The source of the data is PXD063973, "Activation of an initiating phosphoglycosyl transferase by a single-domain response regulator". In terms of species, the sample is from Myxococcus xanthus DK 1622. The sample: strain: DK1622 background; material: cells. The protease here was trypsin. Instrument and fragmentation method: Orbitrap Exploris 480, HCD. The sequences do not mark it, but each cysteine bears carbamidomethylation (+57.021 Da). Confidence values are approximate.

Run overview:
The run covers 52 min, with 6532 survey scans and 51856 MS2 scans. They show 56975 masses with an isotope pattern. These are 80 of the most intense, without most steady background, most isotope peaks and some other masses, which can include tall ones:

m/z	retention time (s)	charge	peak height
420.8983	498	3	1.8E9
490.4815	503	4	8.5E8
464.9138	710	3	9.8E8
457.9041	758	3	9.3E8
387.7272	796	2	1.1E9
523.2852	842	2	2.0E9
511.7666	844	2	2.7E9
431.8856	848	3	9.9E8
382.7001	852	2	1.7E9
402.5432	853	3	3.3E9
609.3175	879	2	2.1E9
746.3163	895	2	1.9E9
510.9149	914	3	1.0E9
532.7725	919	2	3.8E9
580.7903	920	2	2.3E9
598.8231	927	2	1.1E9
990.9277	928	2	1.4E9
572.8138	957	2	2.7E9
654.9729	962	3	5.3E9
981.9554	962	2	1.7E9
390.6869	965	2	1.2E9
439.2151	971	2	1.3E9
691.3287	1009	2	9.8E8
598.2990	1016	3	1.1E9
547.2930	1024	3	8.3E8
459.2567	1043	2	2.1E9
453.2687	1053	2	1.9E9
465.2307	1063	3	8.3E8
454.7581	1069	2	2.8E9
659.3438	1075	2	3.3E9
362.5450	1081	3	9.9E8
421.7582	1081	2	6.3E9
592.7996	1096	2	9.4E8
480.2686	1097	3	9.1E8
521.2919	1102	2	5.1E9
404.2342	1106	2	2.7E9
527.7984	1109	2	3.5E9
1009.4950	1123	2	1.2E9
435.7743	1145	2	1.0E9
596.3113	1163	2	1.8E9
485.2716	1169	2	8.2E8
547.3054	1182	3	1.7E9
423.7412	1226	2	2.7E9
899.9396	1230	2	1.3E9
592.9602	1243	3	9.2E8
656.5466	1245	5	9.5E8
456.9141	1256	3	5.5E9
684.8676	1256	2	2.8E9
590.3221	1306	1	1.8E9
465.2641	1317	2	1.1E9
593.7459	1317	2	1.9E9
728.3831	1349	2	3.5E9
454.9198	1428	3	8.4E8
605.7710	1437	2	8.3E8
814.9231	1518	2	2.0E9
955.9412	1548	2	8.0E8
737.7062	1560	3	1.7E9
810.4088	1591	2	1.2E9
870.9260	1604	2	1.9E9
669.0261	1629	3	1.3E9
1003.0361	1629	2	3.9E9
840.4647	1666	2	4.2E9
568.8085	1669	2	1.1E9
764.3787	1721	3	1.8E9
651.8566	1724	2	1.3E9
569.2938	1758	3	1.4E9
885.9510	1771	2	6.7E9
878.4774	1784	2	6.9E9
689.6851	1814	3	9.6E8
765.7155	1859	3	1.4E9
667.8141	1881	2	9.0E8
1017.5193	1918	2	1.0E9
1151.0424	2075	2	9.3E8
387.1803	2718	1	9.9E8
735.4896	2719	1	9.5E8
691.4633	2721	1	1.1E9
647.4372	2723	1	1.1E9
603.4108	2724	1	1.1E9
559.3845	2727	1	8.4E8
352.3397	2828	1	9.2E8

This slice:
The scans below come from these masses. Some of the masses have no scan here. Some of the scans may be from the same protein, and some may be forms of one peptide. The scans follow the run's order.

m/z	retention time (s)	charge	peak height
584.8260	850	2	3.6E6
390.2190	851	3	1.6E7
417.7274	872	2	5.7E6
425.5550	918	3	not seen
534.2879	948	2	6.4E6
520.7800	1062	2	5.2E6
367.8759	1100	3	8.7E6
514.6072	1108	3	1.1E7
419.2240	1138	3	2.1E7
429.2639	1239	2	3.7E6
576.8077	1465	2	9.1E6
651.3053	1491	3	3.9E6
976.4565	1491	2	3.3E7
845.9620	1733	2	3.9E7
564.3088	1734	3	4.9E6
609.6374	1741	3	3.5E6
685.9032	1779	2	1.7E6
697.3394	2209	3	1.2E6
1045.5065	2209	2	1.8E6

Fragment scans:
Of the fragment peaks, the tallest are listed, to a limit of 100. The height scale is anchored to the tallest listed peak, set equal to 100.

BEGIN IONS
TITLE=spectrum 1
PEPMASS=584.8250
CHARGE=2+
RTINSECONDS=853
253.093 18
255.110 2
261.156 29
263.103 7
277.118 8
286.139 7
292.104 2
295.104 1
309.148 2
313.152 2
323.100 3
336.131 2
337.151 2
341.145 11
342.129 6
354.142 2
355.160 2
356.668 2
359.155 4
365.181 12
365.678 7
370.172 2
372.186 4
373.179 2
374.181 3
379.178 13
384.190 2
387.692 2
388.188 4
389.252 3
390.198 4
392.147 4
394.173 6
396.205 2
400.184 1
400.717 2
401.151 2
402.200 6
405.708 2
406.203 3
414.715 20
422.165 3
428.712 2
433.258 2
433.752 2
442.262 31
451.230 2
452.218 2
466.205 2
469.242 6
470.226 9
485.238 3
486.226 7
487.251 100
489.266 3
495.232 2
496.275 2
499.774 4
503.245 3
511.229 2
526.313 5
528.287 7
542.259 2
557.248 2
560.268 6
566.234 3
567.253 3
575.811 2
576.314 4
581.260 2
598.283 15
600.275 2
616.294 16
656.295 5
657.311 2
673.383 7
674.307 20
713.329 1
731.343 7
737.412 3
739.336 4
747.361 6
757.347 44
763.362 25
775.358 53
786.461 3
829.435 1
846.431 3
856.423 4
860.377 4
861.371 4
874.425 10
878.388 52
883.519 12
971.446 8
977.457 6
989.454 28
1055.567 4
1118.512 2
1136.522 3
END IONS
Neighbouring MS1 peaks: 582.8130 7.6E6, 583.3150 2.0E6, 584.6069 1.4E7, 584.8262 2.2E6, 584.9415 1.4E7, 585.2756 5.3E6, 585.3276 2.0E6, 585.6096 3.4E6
Peptide: LGDPLFHNKK
Reliability: 90%
Protein: Uncharacterized protein (MXAN_2100, Q1DAJ5)
Annotated peaks: y7 2+ (442.26) | y7 (883.52) | b4-H2O (365.18) | y5 (673.38) | b3 (286.14) | y9 2+ (528.29) | y4 (526.31) | y8 2+ (499.77) | precursor-NH3 2+ (576.31) | y9 (1055.57) | y6 (786.46) | y3 (389.25) | precursor-H2O 2+ (575.81) | b5 (496.28) | y7-NH3 2+ (433.75)
Another precursor seems to contribute: KGTDTGGGTVDFEPENK, charge 3, m/z 584.61; its peaks: y2 (261.16) | y3 (390.20) | b4 (402.20) | y4 (487.25) | b5 (503.25) | b6 (560.27) | y5 (616.29) | y6 (763.36) | b9 (775.36) | b10 (874.43) | y7 (878.39) | y8 (977.46) | b11 (989.45) | b12 (1136.52)

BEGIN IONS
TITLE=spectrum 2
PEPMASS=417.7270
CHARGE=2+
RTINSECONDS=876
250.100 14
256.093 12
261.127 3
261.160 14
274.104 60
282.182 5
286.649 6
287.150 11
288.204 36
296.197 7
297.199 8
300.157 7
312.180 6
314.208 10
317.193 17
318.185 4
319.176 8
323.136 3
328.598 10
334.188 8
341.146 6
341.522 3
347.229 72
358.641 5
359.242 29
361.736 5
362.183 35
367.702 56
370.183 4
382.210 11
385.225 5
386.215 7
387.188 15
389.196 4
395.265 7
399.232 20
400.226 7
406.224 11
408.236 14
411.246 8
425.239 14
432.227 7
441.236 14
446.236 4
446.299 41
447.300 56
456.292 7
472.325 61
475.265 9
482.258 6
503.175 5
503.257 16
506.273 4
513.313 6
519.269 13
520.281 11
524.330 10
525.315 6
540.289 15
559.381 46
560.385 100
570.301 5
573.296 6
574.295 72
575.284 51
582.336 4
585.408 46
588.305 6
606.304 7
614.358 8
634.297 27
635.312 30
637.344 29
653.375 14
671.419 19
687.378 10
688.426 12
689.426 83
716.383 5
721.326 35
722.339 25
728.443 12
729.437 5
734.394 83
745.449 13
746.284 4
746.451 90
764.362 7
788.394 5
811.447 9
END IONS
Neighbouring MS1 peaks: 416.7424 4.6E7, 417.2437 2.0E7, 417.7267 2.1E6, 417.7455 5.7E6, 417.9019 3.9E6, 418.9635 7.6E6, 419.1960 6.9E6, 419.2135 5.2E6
Peptide: FLAADAAR
Reliability: 90%
Protein: Uncharacterized protein (MXAN_1996, Q1DAU2)
Annotated peaks: y6 (574.30) | y3 (317.19) | y5 (503.26) | b2 (261.16) | y7 (687.38) | b4-H2O (385.23)

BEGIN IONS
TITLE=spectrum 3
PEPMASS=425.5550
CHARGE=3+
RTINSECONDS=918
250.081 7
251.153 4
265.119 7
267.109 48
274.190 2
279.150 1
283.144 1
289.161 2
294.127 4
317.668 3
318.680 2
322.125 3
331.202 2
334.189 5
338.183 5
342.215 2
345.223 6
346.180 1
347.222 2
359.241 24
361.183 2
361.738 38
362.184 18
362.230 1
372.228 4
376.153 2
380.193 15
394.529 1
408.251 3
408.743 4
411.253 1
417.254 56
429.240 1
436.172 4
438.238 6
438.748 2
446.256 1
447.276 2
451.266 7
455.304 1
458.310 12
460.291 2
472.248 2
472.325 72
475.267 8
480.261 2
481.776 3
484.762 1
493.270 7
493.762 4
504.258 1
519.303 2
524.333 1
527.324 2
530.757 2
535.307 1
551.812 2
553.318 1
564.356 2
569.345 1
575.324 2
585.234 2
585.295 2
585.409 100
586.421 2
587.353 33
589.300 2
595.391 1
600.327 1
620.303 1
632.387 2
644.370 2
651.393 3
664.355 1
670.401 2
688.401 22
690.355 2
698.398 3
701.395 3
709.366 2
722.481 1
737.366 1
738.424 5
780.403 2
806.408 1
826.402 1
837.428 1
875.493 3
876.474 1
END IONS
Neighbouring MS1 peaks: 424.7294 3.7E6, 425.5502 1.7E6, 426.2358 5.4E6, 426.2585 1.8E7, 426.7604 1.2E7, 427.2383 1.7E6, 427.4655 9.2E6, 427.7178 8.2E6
Peptide: GDVQHSSLLYR
Reliability: 75%
Protein: Lipoprotein (MXAN_6225, Q1CZ17), if the peptide is right
Annotated peaks: y3 (451.27) | y8-H2O 2+ (493.27) | y7 2+ (438.24) | y6 (738.42) | y2 (338.18) | y8-NH3 2+ (493.76) | y7 (875.49) | y5 (651.39) | y9 2+ (551.81) | y4 (564.36) | y10-H2O 2+ (600.33) | y7-H2O 2+ (429.24)

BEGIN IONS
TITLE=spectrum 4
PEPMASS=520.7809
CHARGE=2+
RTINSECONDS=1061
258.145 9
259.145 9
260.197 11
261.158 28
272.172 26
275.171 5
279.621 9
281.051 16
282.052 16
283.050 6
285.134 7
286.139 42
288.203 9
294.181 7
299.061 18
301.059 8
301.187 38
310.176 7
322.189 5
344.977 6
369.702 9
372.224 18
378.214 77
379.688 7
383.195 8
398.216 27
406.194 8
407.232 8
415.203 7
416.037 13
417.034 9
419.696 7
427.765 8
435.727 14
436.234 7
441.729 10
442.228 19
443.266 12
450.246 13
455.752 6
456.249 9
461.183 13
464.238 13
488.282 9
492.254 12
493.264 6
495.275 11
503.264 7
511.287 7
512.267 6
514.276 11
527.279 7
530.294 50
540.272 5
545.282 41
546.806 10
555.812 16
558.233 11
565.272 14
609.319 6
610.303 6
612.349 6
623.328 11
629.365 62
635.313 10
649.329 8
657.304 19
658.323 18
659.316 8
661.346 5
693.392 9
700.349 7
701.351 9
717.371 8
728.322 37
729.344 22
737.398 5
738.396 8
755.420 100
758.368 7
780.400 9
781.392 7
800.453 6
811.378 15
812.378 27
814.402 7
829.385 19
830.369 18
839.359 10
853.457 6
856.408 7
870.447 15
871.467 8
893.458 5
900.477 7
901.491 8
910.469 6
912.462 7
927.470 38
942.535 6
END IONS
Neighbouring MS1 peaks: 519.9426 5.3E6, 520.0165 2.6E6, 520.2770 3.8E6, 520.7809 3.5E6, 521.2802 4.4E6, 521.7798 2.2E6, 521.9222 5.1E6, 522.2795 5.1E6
Relative to scan 1, this peptide measures about 128.09 Da lighter. Recurring here: that scan's b3. Moved by the same mass, divided by the ion's charge: scan 1's y3 to 261.16 (y2 here), y4 to 398.22 (y3 here), y5 to 545.28 (y4 here), y7 to 755.42 (y6 here), y7 2+ to 378.21 (y6 2+ here).
Peptide: LGDPLFHNK
Reliability: 99%
Protein: Uncharacterized protein (MXAN_2100, Q1DAJ5)
Annotated peaks: y6 (755.42) | y6 2+ (378.21) | b3 (286.14) | y4 (545.28) | y8 (927.47) | y2 (261.16) | y3 (398.22) | y7 (870.45) | y7 2+ (435.73) | y8 2+ (464.24) | PLFH internal (495.28) | y6-NH3 2+ (369.70) | a3 (258.15) | b7 (780.40) | b4 (383.20) | y6-NH3 (738.40) | precursor-NH3 2+ (512.27) | PLFHN internal (609.32)

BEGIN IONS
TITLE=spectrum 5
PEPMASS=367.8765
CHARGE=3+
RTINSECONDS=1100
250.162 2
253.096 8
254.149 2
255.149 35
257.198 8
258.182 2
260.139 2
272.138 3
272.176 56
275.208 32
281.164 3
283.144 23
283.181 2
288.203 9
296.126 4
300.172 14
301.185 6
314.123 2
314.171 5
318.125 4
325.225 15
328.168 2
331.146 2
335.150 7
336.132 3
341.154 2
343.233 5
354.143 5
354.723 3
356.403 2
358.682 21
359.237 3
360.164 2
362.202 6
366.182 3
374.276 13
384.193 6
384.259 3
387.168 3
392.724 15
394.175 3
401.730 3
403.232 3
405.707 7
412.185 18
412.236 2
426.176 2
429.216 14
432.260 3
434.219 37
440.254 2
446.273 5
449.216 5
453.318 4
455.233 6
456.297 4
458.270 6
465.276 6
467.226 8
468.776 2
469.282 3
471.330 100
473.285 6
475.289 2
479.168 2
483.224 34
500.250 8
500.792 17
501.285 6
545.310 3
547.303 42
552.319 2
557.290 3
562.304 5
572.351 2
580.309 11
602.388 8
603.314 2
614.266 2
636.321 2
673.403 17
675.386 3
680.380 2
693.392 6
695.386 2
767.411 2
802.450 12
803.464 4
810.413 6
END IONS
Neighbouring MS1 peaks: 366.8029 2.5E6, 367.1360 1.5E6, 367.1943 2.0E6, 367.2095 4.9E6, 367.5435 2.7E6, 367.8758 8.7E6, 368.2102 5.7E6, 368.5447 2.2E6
Peptide: WIEAMPVKK
Reliability: 99%
Protein: Lipoprotein (MXAN_6225, Q1CZ17)
Annotated peaks: y4 (471.33) | a2 (272.18) | y2 (275.21) | y6 (673.40) | PVK internal (325.23) | y7-H2O 2+ (392.72) | b2 (300.17) | b3 (429.22) | y3 (374.28) | y7 (802.45) | y2-H2O (257.20) | b4 (500.25) | y8 2+ (458.27) | precursor-NH3 3+ (362.20) | IEA internal (314.17) | y4-H2O (453.32) | y7 2+ (401.73) | y2-NH3 (258.18) | MPV internal (328.17)

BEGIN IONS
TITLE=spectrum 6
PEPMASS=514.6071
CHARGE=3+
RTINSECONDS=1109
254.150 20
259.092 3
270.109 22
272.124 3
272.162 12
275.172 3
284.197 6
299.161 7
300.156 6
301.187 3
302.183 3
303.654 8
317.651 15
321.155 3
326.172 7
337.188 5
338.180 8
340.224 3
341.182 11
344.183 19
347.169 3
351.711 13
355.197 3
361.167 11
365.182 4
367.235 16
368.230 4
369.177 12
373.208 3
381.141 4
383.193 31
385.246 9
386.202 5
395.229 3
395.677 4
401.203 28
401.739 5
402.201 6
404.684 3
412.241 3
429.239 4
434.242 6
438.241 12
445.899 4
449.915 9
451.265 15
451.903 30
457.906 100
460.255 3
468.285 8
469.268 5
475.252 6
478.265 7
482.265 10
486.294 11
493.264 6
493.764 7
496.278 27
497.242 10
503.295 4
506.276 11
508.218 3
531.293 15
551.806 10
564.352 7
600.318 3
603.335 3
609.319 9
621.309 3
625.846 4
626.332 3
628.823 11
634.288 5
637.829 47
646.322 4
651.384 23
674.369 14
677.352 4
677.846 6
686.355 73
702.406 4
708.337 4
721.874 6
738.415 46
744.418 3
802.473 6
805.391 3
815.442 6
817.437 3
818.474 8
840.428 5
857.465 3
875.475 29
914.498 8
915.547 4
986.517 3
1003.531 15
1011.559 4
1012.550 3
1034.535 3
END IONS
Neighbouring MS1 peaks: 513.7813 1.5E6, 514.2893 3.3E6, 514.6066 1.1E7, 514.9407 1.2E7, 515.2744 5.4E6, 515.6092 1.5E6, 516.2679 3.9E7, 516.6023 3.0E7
Peptide: VAPGDVQHSSLLYR
Reliability: 99%
Protein: Lipoprotein (MXAN_6225, Q1CZ17)
Annotated peaks: y12 3+ (457.91) | y12 2+ (686.36) | y11 2+ (637.83) | y6 (738.42) | y7 (875.48) | y5 (651.38) | PGD internal (270.11) | y8 (1003.53) | y3 (451.27) | PGDV internal (369.18) | y7 2+ (438.24) | y11-H2O 2+ (628.82) | y9 2+ (551.81) | y10 2+ (609.32) | y2 (338.18) | y4 (564.35) | y8-H2O 2+ isotope (493.76) | y12-NH3 2+ (677.85) | y3-NH3 (434.24) | y8-H2O 2+ (493.26) | y13 2+ (721.87) | y12-H2O 2+ (677.35) | y7-H2O 2+ (429.24) | GDV internal (272.12) | y10-H2O 2+ (600.32) | y7-H2O (857.47) | y2-NH3 (321.16)

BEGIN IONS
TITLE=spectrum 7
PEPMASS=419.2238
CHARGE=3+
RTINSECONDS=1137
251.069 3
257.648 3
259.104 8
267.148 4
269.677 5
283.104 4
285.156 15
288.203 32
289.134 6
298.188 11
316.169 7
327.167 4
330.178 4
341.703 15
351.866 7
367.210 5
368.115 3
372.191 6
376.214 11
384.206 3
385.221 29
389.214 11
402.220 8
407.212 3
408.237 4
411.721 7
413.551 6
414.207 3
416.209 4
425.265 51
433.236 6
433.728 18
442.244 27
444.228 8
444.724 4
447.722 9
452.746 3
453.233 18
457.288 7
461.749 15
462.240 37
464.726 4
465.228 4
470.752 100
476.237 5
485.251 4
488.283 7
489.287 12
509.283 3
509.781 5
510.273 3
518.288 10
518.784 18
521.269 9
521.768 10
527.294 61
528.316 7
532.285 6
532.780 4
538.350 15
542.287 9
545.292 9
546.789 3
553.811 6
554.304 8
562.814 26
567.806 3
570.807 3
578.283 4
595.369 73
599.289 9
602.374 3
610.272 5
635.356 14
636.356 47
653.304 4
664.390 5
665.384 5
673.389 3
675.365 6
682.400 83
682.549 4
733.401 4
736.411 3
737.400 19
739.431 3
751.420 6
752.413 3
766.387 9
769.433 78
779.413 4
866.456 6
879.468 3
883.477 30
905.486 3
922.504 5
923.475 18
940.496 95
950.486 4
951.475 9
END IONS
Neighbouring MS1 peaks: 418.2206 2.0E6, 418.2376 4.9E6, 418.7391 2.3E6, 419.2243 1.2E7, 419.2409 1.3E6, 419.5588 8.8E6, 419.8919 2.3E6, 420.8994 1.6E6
Peptide: MALGNSSGLHLR
Reliability: 99%
Protein: Lipoprotein (MXAN_6225, Q1CZ17)
Annotated peaks: y9 2+ (470.75) | y9 (940.50) | y6 (682.40) | y7 (769.43) | y5 (595.37) | y10 2+ (527.29) | y3 (425.27) | y9-NH3 2+ (462.24) | y2 (288.20) | y8 (883.48) | y7 2+ (385.22) | y8 2+ (442.24) | y11 2+ (562.81) | y9-NH3 (923.48) | y8-NH3 2+ (433.73) | y10-NH3 2+ (518.78) | y4 (538.35) | LGN internal (285.16) | y9-H2O 2+ (461.75) | y6 2+ (341.70) | y7-H2O 2+ (376.21) | y5 2+ (298.19) | y10-H2O 2+ (518.29) | y11-NH3 2+ (554.30) | GNS internal (259.10) | y10 3+ (351.87) | b3 (316.17) | y7-H2O (751.42) | y8-NH3 (866.46) | y8-H2O 2+ (433.24) | LGNS internal (372.19) | precursor-NH3 3+ (413.55) | y11-H2O 2+ (553.81) | y6-H2O (664.39) | y4 2+ (269.68) | y3-NH3 (408.24) | y7-NH3 (752.41)

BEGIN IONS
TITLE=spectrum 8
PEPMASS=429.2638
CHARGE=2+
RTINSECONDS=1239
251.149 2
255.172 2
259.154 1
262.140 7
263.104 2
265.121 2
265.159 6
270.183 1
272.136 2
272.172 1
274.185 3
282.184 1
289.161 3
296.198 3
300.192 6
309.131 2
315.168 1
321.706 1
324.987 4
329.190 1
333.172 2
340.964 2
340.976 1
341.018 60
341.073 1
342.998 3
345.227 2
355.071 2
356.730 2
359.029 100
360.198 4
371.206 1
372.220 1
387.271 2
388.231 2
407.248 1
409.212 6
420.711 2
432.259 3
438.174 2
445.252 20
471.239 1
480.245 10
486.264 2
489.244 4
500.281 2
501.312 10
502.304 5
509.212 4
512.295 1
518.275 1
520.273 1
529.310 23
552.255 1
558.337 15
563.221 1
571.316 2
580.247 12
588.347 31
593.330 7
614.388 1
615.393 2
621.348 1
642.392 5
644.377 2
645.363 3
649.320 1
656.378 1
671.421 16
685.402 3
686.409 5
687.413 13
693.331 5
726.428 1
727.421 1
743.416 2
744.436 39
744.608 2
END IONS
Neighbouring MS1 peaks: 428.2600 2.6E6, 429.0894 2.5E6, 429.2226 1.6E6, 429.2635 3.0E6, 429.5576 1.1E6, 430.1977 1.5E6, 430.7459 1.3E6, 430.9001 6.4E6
Peptide: SVLLGVGGR
Reliability: 90%
Protein: Uncharacterized protein (MXAN_1996, Q1DAU2)
Annotated peaks: y5 (445.25) | y7 (671.42) | y6 (558.34) | b3 (300.19) | y3 (289.16) | y4 (388.23) | y3-NH3 (272.14) | y4-NH3 (371.21) | b3-H2O (282.18)

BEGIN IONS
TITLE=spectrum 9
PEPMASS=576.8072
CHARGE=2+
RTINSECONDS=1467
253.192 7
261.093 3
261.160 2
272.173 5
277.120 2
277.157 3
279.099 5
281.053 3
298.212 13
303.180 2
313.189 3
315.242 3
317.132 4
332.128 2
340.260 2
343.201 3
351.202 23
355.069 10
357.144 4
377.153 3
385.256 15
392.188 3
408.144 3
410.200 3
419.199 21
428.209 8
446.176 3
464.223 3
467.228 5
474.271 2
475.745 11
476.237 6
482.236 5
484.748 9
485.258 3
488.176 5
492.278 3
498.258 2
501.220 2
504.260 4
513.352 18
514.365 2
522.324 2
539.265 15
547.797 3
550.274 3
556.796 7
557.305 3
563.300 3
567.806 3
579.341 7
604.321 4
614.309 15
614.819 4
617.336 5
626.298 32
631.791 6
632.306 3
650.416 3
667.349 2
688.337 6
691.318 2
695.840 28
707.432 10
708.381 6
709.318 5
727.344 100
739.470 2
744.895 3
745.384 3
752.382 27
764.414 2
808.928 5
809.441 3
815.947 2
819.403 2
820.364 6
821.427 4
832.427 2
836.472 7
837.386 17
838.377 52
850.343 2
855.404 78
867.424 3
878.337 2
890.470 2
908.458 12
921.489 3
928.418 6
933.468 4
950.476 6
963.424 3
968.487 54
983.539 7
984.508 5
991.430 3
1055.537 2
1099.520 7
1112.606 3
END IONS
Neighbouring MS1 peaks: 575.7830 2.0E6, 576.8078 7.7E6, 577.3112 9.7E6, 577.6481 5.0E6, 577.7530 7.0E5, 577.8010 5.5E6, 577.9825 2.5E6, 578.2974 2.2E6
Peptide: ALIQTSGMFGK
Reliability: 99%
Protein: Lipoprotein (MXAN_6225, Q1CZ17)
Annotated peaks: y7 (727.34) | y8 (855.40) | y9 (968.49) | y8-NH3 (838.38) | y6 (626.30) | y3 (351.20) | y8-H2O 2+ (419.20) | y8-H2O (837.39) | y5 (539.27) | b3 (298.21) | y9-H2O 2+ (475.75) | y9 2+ (484.75) | y8 2+ (428.21) | y9-NH3 2+ (476.24) | y9-H2O (950.48) | precursor-H2O 2+ (567.81)
Another precursor seems to contribute: ILLYDEFEGHPLRK, charge 3, m/z 577.31; its peaks: b3 (340.26) | y4 (513.35) | y6 (707.43) | y7 (836.47) | y8 (983.54)

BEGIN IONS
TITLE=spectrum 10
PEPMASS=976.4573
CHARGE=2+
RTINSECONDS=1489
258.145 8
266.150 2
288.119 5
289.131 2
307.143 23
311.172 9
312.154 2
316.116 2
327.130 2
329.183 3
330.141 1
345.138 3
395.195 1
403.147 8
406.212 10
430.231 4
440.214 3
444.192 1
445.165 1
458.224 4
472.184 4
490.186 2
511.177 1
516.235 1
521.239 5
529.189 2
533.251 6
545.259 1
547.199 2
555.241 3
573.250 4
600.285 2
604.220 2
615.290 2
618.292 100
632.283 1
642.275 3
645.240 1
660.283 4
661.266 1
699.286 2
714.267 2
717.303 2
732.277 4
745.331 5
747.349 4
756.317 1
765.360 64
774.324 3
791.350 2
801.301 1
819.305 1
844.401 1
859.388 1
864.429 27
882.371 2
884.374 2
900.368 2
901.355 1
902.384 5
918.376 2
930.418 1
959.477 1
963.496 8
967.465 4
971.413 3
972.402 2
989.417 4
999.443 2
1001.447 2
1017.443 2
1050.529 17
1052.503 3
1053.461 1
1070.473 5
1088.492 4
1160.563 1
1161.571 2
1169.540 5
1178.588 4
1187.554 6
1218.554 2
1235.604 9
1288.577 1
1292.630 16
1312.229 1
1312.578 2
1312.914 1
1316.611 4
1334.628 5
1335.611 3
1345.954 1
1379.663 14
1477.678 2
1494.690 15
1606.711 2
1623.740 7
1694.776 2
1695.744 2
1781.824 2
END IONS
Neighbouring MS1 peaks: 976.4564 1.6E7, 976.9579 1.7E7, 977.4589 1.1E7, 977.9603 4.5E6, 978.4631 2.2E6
Peptide: GISAEDSGGQSVVFPDVCK
Reliability: 99%
Protein: Uncharacterized protein (MXAN_2100, Q1DAJ5)
Annotated peaks: y5 (618.29) | y6 (765.36) | y7 (864.43) | y2 (307.14) | y9 (1050.53) | y12 (1292.63) | y14 (1494.69) | y13 (1379.66) | y3 (406.21) | y11 (1235.60) | b4-H2O (311.17) | SAED internal (403.15) | b3 (258.15) | y8 (963.50) | y15 (1623.74) | b13 (1187.55) | b12-H2O (1070.47) | b10 (902.38) | b13-H2O (1169.54) | y4 (521.24) | SAE internal (288.12) | b14 (1334.63) | PDVC internal (472.18) | b12 (1088.49) | y6-H2O (747.35) | b7 (660.28) | b6 (573.25) | b11 (989.42) | a5 (430.23) | y10 (1178.59) | b14-H2O (1316.61) | b5 (458.22) | b4 (329.18) | b5-H2O (440.21) | b7-H2O (642.28) | b11-H2O (971.41) | b6-H2O (555.24) | b9 (774.32) | PDV internal (312.15) | y10-NH3 (1161.57) | b8 (717.30) | b10-H2O (884.37) | y5-H2O (600.29) | y2-H2O (289.13) | AED internal (316.12) | y16 (1694.78) | y15-NH3 (1606.71) | SGGQ internal (330.14) | a6 (545.26) | b9-H2O (756.32)

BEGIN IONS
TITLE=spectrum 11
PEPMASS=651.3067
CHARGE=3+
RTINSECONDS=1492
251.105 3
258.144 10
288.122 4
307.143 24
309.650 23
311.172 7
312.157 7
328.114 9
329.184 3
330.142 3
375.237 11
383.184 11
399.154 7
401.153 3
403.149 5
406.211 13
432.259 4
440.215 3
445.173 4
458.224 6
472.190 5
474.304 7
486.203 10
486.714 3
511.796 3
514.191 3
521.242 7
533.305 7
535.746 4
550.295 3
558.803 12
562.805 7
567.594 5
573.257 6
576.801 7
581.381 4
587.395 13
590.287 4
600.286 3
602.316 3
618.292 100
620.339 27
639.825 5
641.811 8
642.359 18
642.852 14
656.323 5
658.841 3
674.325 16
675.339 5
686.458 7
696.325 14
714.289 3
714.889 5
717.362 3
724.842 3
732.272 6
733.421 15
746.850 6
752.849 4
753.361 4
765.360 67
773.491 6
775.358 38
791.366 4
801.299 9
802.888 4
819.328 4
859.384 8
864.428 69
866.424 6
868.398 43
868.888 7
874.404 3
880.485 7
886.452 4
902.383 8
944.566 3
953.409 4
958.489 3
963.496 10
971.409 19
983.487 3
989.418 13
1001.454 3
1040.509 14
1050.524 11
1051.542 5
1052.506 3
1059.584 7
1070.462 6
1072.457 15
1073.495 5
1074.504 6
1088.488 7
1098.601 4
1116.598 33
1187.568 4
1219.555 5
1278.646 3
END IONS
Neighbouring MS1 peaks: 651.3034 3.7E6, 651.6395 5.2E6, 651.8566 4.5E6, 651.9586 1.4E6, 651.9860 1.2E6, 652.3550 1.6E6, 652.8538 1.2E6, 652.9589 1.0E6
Same neutral mass as scan 10, at another charge and at about the same time. Shared peaks include that scan's y2, y3, y4, y5, y6, y7, y8 and y9.
Peptide: GISAEDSGGQSVVFPDVCK
Reliability: 99%
Protein: Uncharacterized protein (MXAN_2100, Q1DAJ5)
Annotated peaks: y5 (618.29) | y7 (864.43) | y6 (765.36) | y2 (307.14) | y5 2+ (309.65) | b11-H2O (971.41) | y3 (406.21) | b11 (989.42) | y9 (1050.52) | y6 2+ (383.18) | y8 (963.50) | b3 (258.14) | b10 (902.38) | b4-H2O (311.17) | b12 (1088.49) | PDV internal (312.16) | y4 (521.24) | b12-H2O (1070.46) | b5 (458.22) | b6 (573.26) | SAED internal (403.15) | b13 (1187.57) | SAE internal (288.12) | SGGQ internal (330.14) | y5-H2O (600.29) | b5-H2O (440.22) | b4 (329.18)

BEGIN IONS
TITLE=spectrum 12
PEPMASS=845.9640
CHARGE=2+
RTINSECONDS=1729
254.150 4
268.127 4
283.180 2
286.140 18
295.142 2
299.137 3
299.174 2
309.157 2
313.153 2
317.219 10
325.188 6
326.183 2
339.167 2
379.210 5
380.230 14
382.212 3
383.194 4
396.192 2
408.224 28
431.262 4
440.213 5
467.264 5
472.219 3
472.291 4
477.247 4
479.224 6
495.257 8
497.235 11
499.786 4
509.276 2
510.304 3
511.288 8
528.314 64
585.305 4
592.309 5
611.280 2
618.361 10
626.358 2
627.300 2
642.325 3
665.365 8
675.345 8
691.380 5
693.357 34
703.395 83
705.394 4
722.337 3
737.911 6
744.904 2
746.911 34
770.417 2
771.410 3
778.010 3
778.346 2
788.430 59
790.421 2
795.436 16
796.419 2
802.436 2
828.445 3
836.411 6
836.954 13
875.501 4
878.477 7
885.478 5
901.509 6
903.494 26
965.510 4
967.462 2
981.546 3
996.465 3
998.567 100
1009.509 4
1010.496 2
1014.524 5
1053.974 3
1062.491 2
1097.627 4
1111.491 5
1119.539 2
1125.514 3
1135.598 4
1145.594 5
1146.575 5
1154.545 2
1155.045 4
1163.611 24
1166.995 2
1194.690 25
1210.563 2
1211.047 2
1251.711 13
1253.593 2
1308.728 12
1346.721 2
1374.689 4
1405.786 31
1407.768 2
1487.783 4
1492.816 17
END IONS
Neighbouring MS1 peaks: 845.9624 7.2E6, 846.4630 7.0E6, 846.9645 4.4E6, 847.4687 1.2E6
Peptide: TPSPGGPVPLPYPNLGK
Reliability: 99%
Protein: Uncharacterized protein (MXAN_2100, Q1DAJ5)
Annotated peaks: y9 (998.57) | y14 2+ (703.40) | y5 (528.31) | y7 (788.43) | y15 2+ (746.91) | b8 (693.36) | y14 (1405.79) | PGGPV internal (408.22) | b10 (903.49) | y11 (1194.69) | b12 (1163.61) | b3 (286.14) | y15 (1492.82) | y16 2+ (795.44) | y12 (1251.71) | precursor-H2O 2+ (836.95) | y13 (1308.73) | b6 (497.24) | y3 (317.22) | y5-NH3 (511.29) | a8 (665.37) | b8-H2O (675.35) | b6-H2O (479.22) | y8 (901.51) | y15-H2O 2+ (737.91) | PNL internal (325.19) | b12-H2O (1145.59) | y6 (691.38) | b10-H2O (885.48) | b5 (440.21) | b3-H2O (268.13) | y9 2+ (499.79) | GPV internal (254.15) | b15 (1487.78) | PYPNL internal (585.31) | y4 (431.26) | b4 (383.19) | a10 (875.50) | y10 (1097.63) | y7-NH3 (771.41) | SPGG internal (299.14) | PYPNLG internal (642.33) | PYPN internal (472.22) | y9-NH3 (981.55) | y12 2+ (626.36) | PSPG internal (339.17) | PGGP internal (309.16)

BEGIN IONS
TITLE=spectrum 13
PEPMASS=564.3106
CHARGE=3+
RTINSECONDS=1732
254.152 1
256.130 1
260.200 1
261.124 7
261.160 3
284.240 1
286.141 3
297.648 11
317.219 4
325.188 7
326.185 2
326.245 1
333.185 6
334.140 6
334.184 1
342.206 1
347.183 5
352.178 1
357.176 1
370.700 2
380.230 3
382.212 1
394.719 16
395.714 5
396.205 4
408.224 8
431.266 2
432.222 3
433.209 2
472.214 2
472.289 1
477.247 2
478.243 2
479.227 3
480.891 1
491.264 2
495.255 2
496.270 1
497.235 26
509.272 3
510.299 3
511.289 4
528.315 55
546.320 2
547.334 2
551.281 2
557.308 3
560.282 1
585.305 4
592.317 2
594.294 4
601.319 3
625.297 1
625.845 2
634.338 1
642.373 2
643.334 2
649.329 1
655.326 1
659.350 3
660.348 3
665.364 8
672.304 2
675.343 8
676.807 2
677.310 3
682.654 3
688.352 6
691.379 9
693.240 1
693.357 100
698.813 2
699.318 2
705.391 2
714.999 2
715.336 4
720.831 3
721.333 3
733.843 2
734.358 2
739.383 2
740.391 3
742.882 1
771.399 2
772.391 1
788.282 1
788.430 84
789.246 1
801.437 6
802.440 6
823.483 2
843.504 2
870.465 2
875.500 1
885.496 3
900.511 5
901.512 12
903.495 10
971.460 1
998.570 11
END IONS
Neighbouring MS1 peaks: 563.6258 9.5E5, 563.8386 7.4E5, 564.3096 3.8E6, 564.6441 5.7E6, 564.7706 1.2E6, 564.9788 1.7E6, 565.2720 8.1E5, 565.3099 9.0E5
The same neutral mass as scan 12, in a different charge state and at about the same time. The peaks in common include that scan's b10, y3, y4, y5, y6, y7, y8 and y9.
Peptide: TPSPGGPVPLPYPNLGK
Reliability: 99%
Protein: Uncharacterized protein (MXAN_2100, Q1DAJ5)
Annotated peaks: b8 (693.36) | y7 (788.43) | y5 (528.32) | b6 (497.24) | y7 2+ (394.72) | y8 (901.51) | y9 (998.57) | b10 (903.50) | y6 (691.38) | a8 (665.36) | PGGPV internal (408.22) | b8-H2O (675.34) | PY internal (261.12) | PNL internal (325.19) | PYPNL internal (585.31) | y3 (317.22) | y5-NH3 (511.29) | b7 (594.29) | b6-H2O (479.23) | b3 (286.14) | y4 (431.27) | y7-NH3 (771.40) | a10 (875.50) | GPV internal (254.15) | PNLG internal (382.21)
Another precursor seems to contribute: LLVLSPDELK, charge 2, m/z 563.84; its peaks: y2 (260.20) | b3 (326.25) | y5 (601.32) | y6 (688.35) | y7 (801.44) | y8 (900.51)

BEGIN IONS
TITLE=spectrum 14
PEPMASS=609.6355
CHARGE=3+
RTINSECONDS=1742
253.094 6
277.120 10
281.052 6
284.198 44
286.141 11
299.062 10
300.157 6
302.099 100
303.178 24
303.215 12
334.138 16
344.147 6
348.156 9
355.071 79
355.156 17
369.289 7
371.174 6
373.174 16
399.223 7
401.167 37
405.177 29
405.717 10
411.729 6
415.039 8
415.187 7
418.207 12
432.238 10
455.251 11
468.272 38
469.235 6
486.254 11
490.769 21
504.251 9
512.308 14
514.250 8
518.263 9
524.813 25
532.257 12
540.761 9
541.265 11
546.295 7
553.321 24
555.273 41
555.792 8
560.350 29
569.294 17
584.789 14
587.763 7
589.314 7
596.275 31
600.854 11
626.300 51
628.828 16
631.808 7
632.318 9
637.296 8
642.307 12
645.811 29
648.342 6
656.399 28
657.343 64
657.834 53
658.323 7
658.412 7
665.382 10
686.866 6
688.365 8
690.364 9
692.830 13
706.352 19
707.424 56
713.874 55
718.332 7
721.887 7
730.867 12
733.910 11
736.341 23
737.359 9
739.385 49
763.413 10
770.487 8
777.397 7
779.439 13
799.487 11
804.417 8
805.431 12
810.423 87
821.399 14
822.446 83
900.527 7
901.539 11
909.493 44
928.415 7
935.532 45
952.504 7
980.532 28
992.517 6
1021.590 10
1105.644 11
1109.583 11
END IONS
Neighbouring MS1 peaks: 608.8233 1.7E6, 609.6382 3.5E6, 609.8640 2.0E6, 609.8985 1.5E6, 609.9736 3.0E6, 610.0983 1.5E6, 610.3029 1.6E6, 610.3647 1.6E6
Peptide: GDEVLGFEAVALAHDGAR
Reliability: 90%
Protein: Lipoprotein (MXAN_6225, Q1CZ17)
Annotated peaks: b3 (302.10) | y8 (810.42) | y13 2+ (657.34) | y14 2+ (713.87) | y6 (626.30) | y7 (739.39) | y9 (909.49) | y5 (555.27) | b4 (401.17) | GFEA internal (405.18) | y10 (980.53) | y3 (303.18) | y10 2+ (490.77) | a4 (373.17) | y12 2+ (628.83) | y4 (418.21) | a5 (486.25) | y9 2+ (455.25) | y11 (1109.58) | y15 2+ (763.41) | y8 2+ (405.72) | FEA internal (348.16) | b5 (514.25) | b7 (718.33) | EVLG internal (399.22) | EAV internal (300.16) | DEV internal (344.15)
Another precursor seems to contribute: LGLLDFGSIKR, charge 2, m/z 609.86; its peaks: b3 (284.20) | y2 (303.22) | b5 (512.31) | y5 (560.35) | y6 (707.42) | y7 (822.45) | y8 (935.53) | y10 (1105.64)

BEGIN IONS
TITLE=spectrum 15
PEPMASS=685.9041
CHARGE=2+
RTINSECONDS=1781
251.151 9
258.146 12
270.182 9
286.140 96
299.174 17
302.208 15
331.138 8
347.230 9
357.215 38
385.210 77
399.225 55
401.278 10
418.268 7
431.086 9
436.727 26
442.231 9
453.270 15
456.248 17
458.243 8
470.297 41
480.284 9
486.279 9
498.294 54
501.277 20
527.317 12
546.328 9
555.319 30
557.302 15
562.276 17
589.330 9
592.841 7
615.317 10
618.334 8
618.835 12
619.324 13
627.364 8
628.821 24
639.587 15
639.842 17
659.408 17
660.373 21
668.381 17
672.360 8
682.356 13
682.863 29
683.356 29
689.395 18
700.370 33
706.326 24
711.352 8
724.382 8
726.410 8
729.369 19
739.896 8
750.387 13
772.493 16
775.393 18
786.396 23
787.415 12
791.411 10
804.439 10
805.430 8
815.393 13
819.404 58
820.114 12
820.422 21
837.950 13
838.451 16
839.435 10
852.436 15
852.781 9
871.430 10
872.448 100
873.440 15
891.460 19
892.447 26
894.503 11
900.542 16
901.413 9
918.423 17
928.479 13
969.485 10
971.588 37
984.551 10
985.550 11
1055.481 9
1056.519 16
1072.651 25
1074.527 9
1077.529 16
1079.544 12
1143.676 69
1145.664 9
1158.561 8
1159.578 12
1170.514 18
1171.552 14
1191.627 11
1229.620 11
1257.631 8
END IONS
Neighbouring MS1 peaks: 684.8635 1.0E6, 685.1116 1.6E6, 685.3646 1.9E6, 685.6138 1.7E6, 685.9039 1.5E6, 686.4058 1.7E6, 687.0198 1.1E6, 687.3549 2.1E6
Peptide: VQATAQLLQALSK
Reliability: 90%
Protein: Uncharacterized protein (MXAN_1996, Q1DAU2)
Annotated peaks: y11 (1143.68) | y9 (971.59) | y10 (1072.65) | b3 (299.17) | y6 (659.41) | y8 (900.54) | y7 (772.49) | y3 (347.23) | y5 (546.33) | y12-H2O 2+ (627.36) | y4 (418.27)

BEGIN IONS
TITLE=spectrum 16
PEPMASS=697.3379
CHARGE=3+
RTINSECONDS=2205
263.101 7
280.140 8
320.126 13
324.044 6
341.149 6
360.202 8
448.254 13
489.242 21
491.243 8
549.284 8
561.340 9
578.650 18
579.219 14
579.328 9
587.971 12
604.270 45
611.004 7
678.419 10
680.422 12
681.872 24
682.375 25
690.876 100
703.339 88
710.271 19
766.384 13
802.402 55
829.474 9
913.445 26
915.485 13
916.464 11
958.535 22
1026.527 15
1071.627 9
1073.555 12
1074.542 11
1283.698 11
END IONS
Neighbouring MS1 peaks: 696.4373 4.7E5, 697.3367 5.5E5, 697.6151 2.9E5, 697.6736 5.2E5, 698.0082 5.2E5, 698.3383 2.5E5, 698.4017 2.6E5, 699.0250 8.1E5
Peptide: GDFMQMPPLGTLVVDEQGR
Reliability: 99%
Protein: Lipoprotein (MXAN_6225, Q1CZ17)
Annotated peaks: y13 2+ (690.88) | y6 (703.34) | y7 (802.40) | y5 (604.27) | y13-NH3 2+ (682.38) | y13-H2O 2+ (681.87) | y4 (489.24) | b6 (710.27) | b5 (579.22) | b3 (320.13) | y8 (915.49) | y10 (1073.56) | y12 (1283.70) | y3 (360.20) | DF internal (263.10)

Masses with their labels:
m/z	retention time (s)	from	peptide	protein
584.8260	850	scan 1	LGDPLFHNKK	Uncharacterized protein (Q1DAJ5)
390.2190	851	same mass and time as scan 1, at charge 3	LGDPLFHNKK	Uncharacterized protein (Q1DAJ5)
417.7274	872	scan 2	FLAADAAR	Uncharacterized protein (Q1DAU2)
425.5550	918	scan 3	GDVQHSSLLYR (uncertain)	Lipoprotein (Q1CZ17), if the peptide is right
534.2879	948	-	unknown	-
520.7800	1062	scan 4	LGDPLFHNK	Uncharacterized protein (Q1DAJ5)
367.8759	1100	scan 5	WIEAMPVKK	Lipoprotein (Q1CZ17)
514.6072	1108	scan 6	VAPGDVQHSSLLYR	Lipoprotein (Q1CZ17)
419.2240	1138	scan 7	MALGNSSGLHLR	Lipoprotein (Q1CZ17)
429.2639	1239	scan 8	SVLLGVGGR	Uncharacterized protein (Q1DAU2)
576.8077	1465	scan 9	ALIQTSGMFGK	Lipoprotein (Q1CZ17)
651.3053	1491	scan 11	GISAEDSGGQSVVFPDVCK	Uncharacterized protein (Q1DAJ5)
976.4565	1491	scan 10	GISAEDSGGQSVVFPDVCK	Uncharacterized protein (Q1DAJ5)
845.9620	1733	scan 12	TPSPGGPVPLPYPNLGK	Uncharacterized protein (Q1DAJ5)
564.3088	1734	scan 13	TPSPGGPVPLPYPNLGK	Uncharacterized protein (Q1DAJ5)
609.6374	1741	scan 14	GDEVLGFEAVALAHDGAR	Lipoprotein (Q1CZ17)
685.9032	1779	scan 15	VQATAQLLQALSK	Uncharacterized protein (Q1DAU2)
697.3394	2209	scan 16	GDFMQMPPLGTLVVDEQGR	Lipoprotein (Q1CZ17)
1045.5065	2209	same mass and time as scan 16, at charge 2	GDFMQMPPLGTLVVDEQGR	Lipoprotein (Q1CZ17)

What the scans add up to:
- Scans 1, 4, 10, 11, 12 and 13: 4 peptides of Uncharacterized protein (MXAN_2100, Q1DAJ5). These scans cover residues 12-47 and 115-124 of its 128 residues.
- Scans 2, 8 and 15: 3 peptides of Uncharacterized protein (MXAN_1996, Q1DAU2). These scans cover residues 14-21, 52-60 and 218-230 of its 251 residues.
- Scans 5, 6, 7, 9, 14 and 16: 6 peptides of Lipoprotein (MXAN_6225, Q1CZ17). These scans cover residues 202-219, 269-280, 303-313, 318-331, 336-354 and 360-368 of its 370 residues. Scan 3 may belong here too.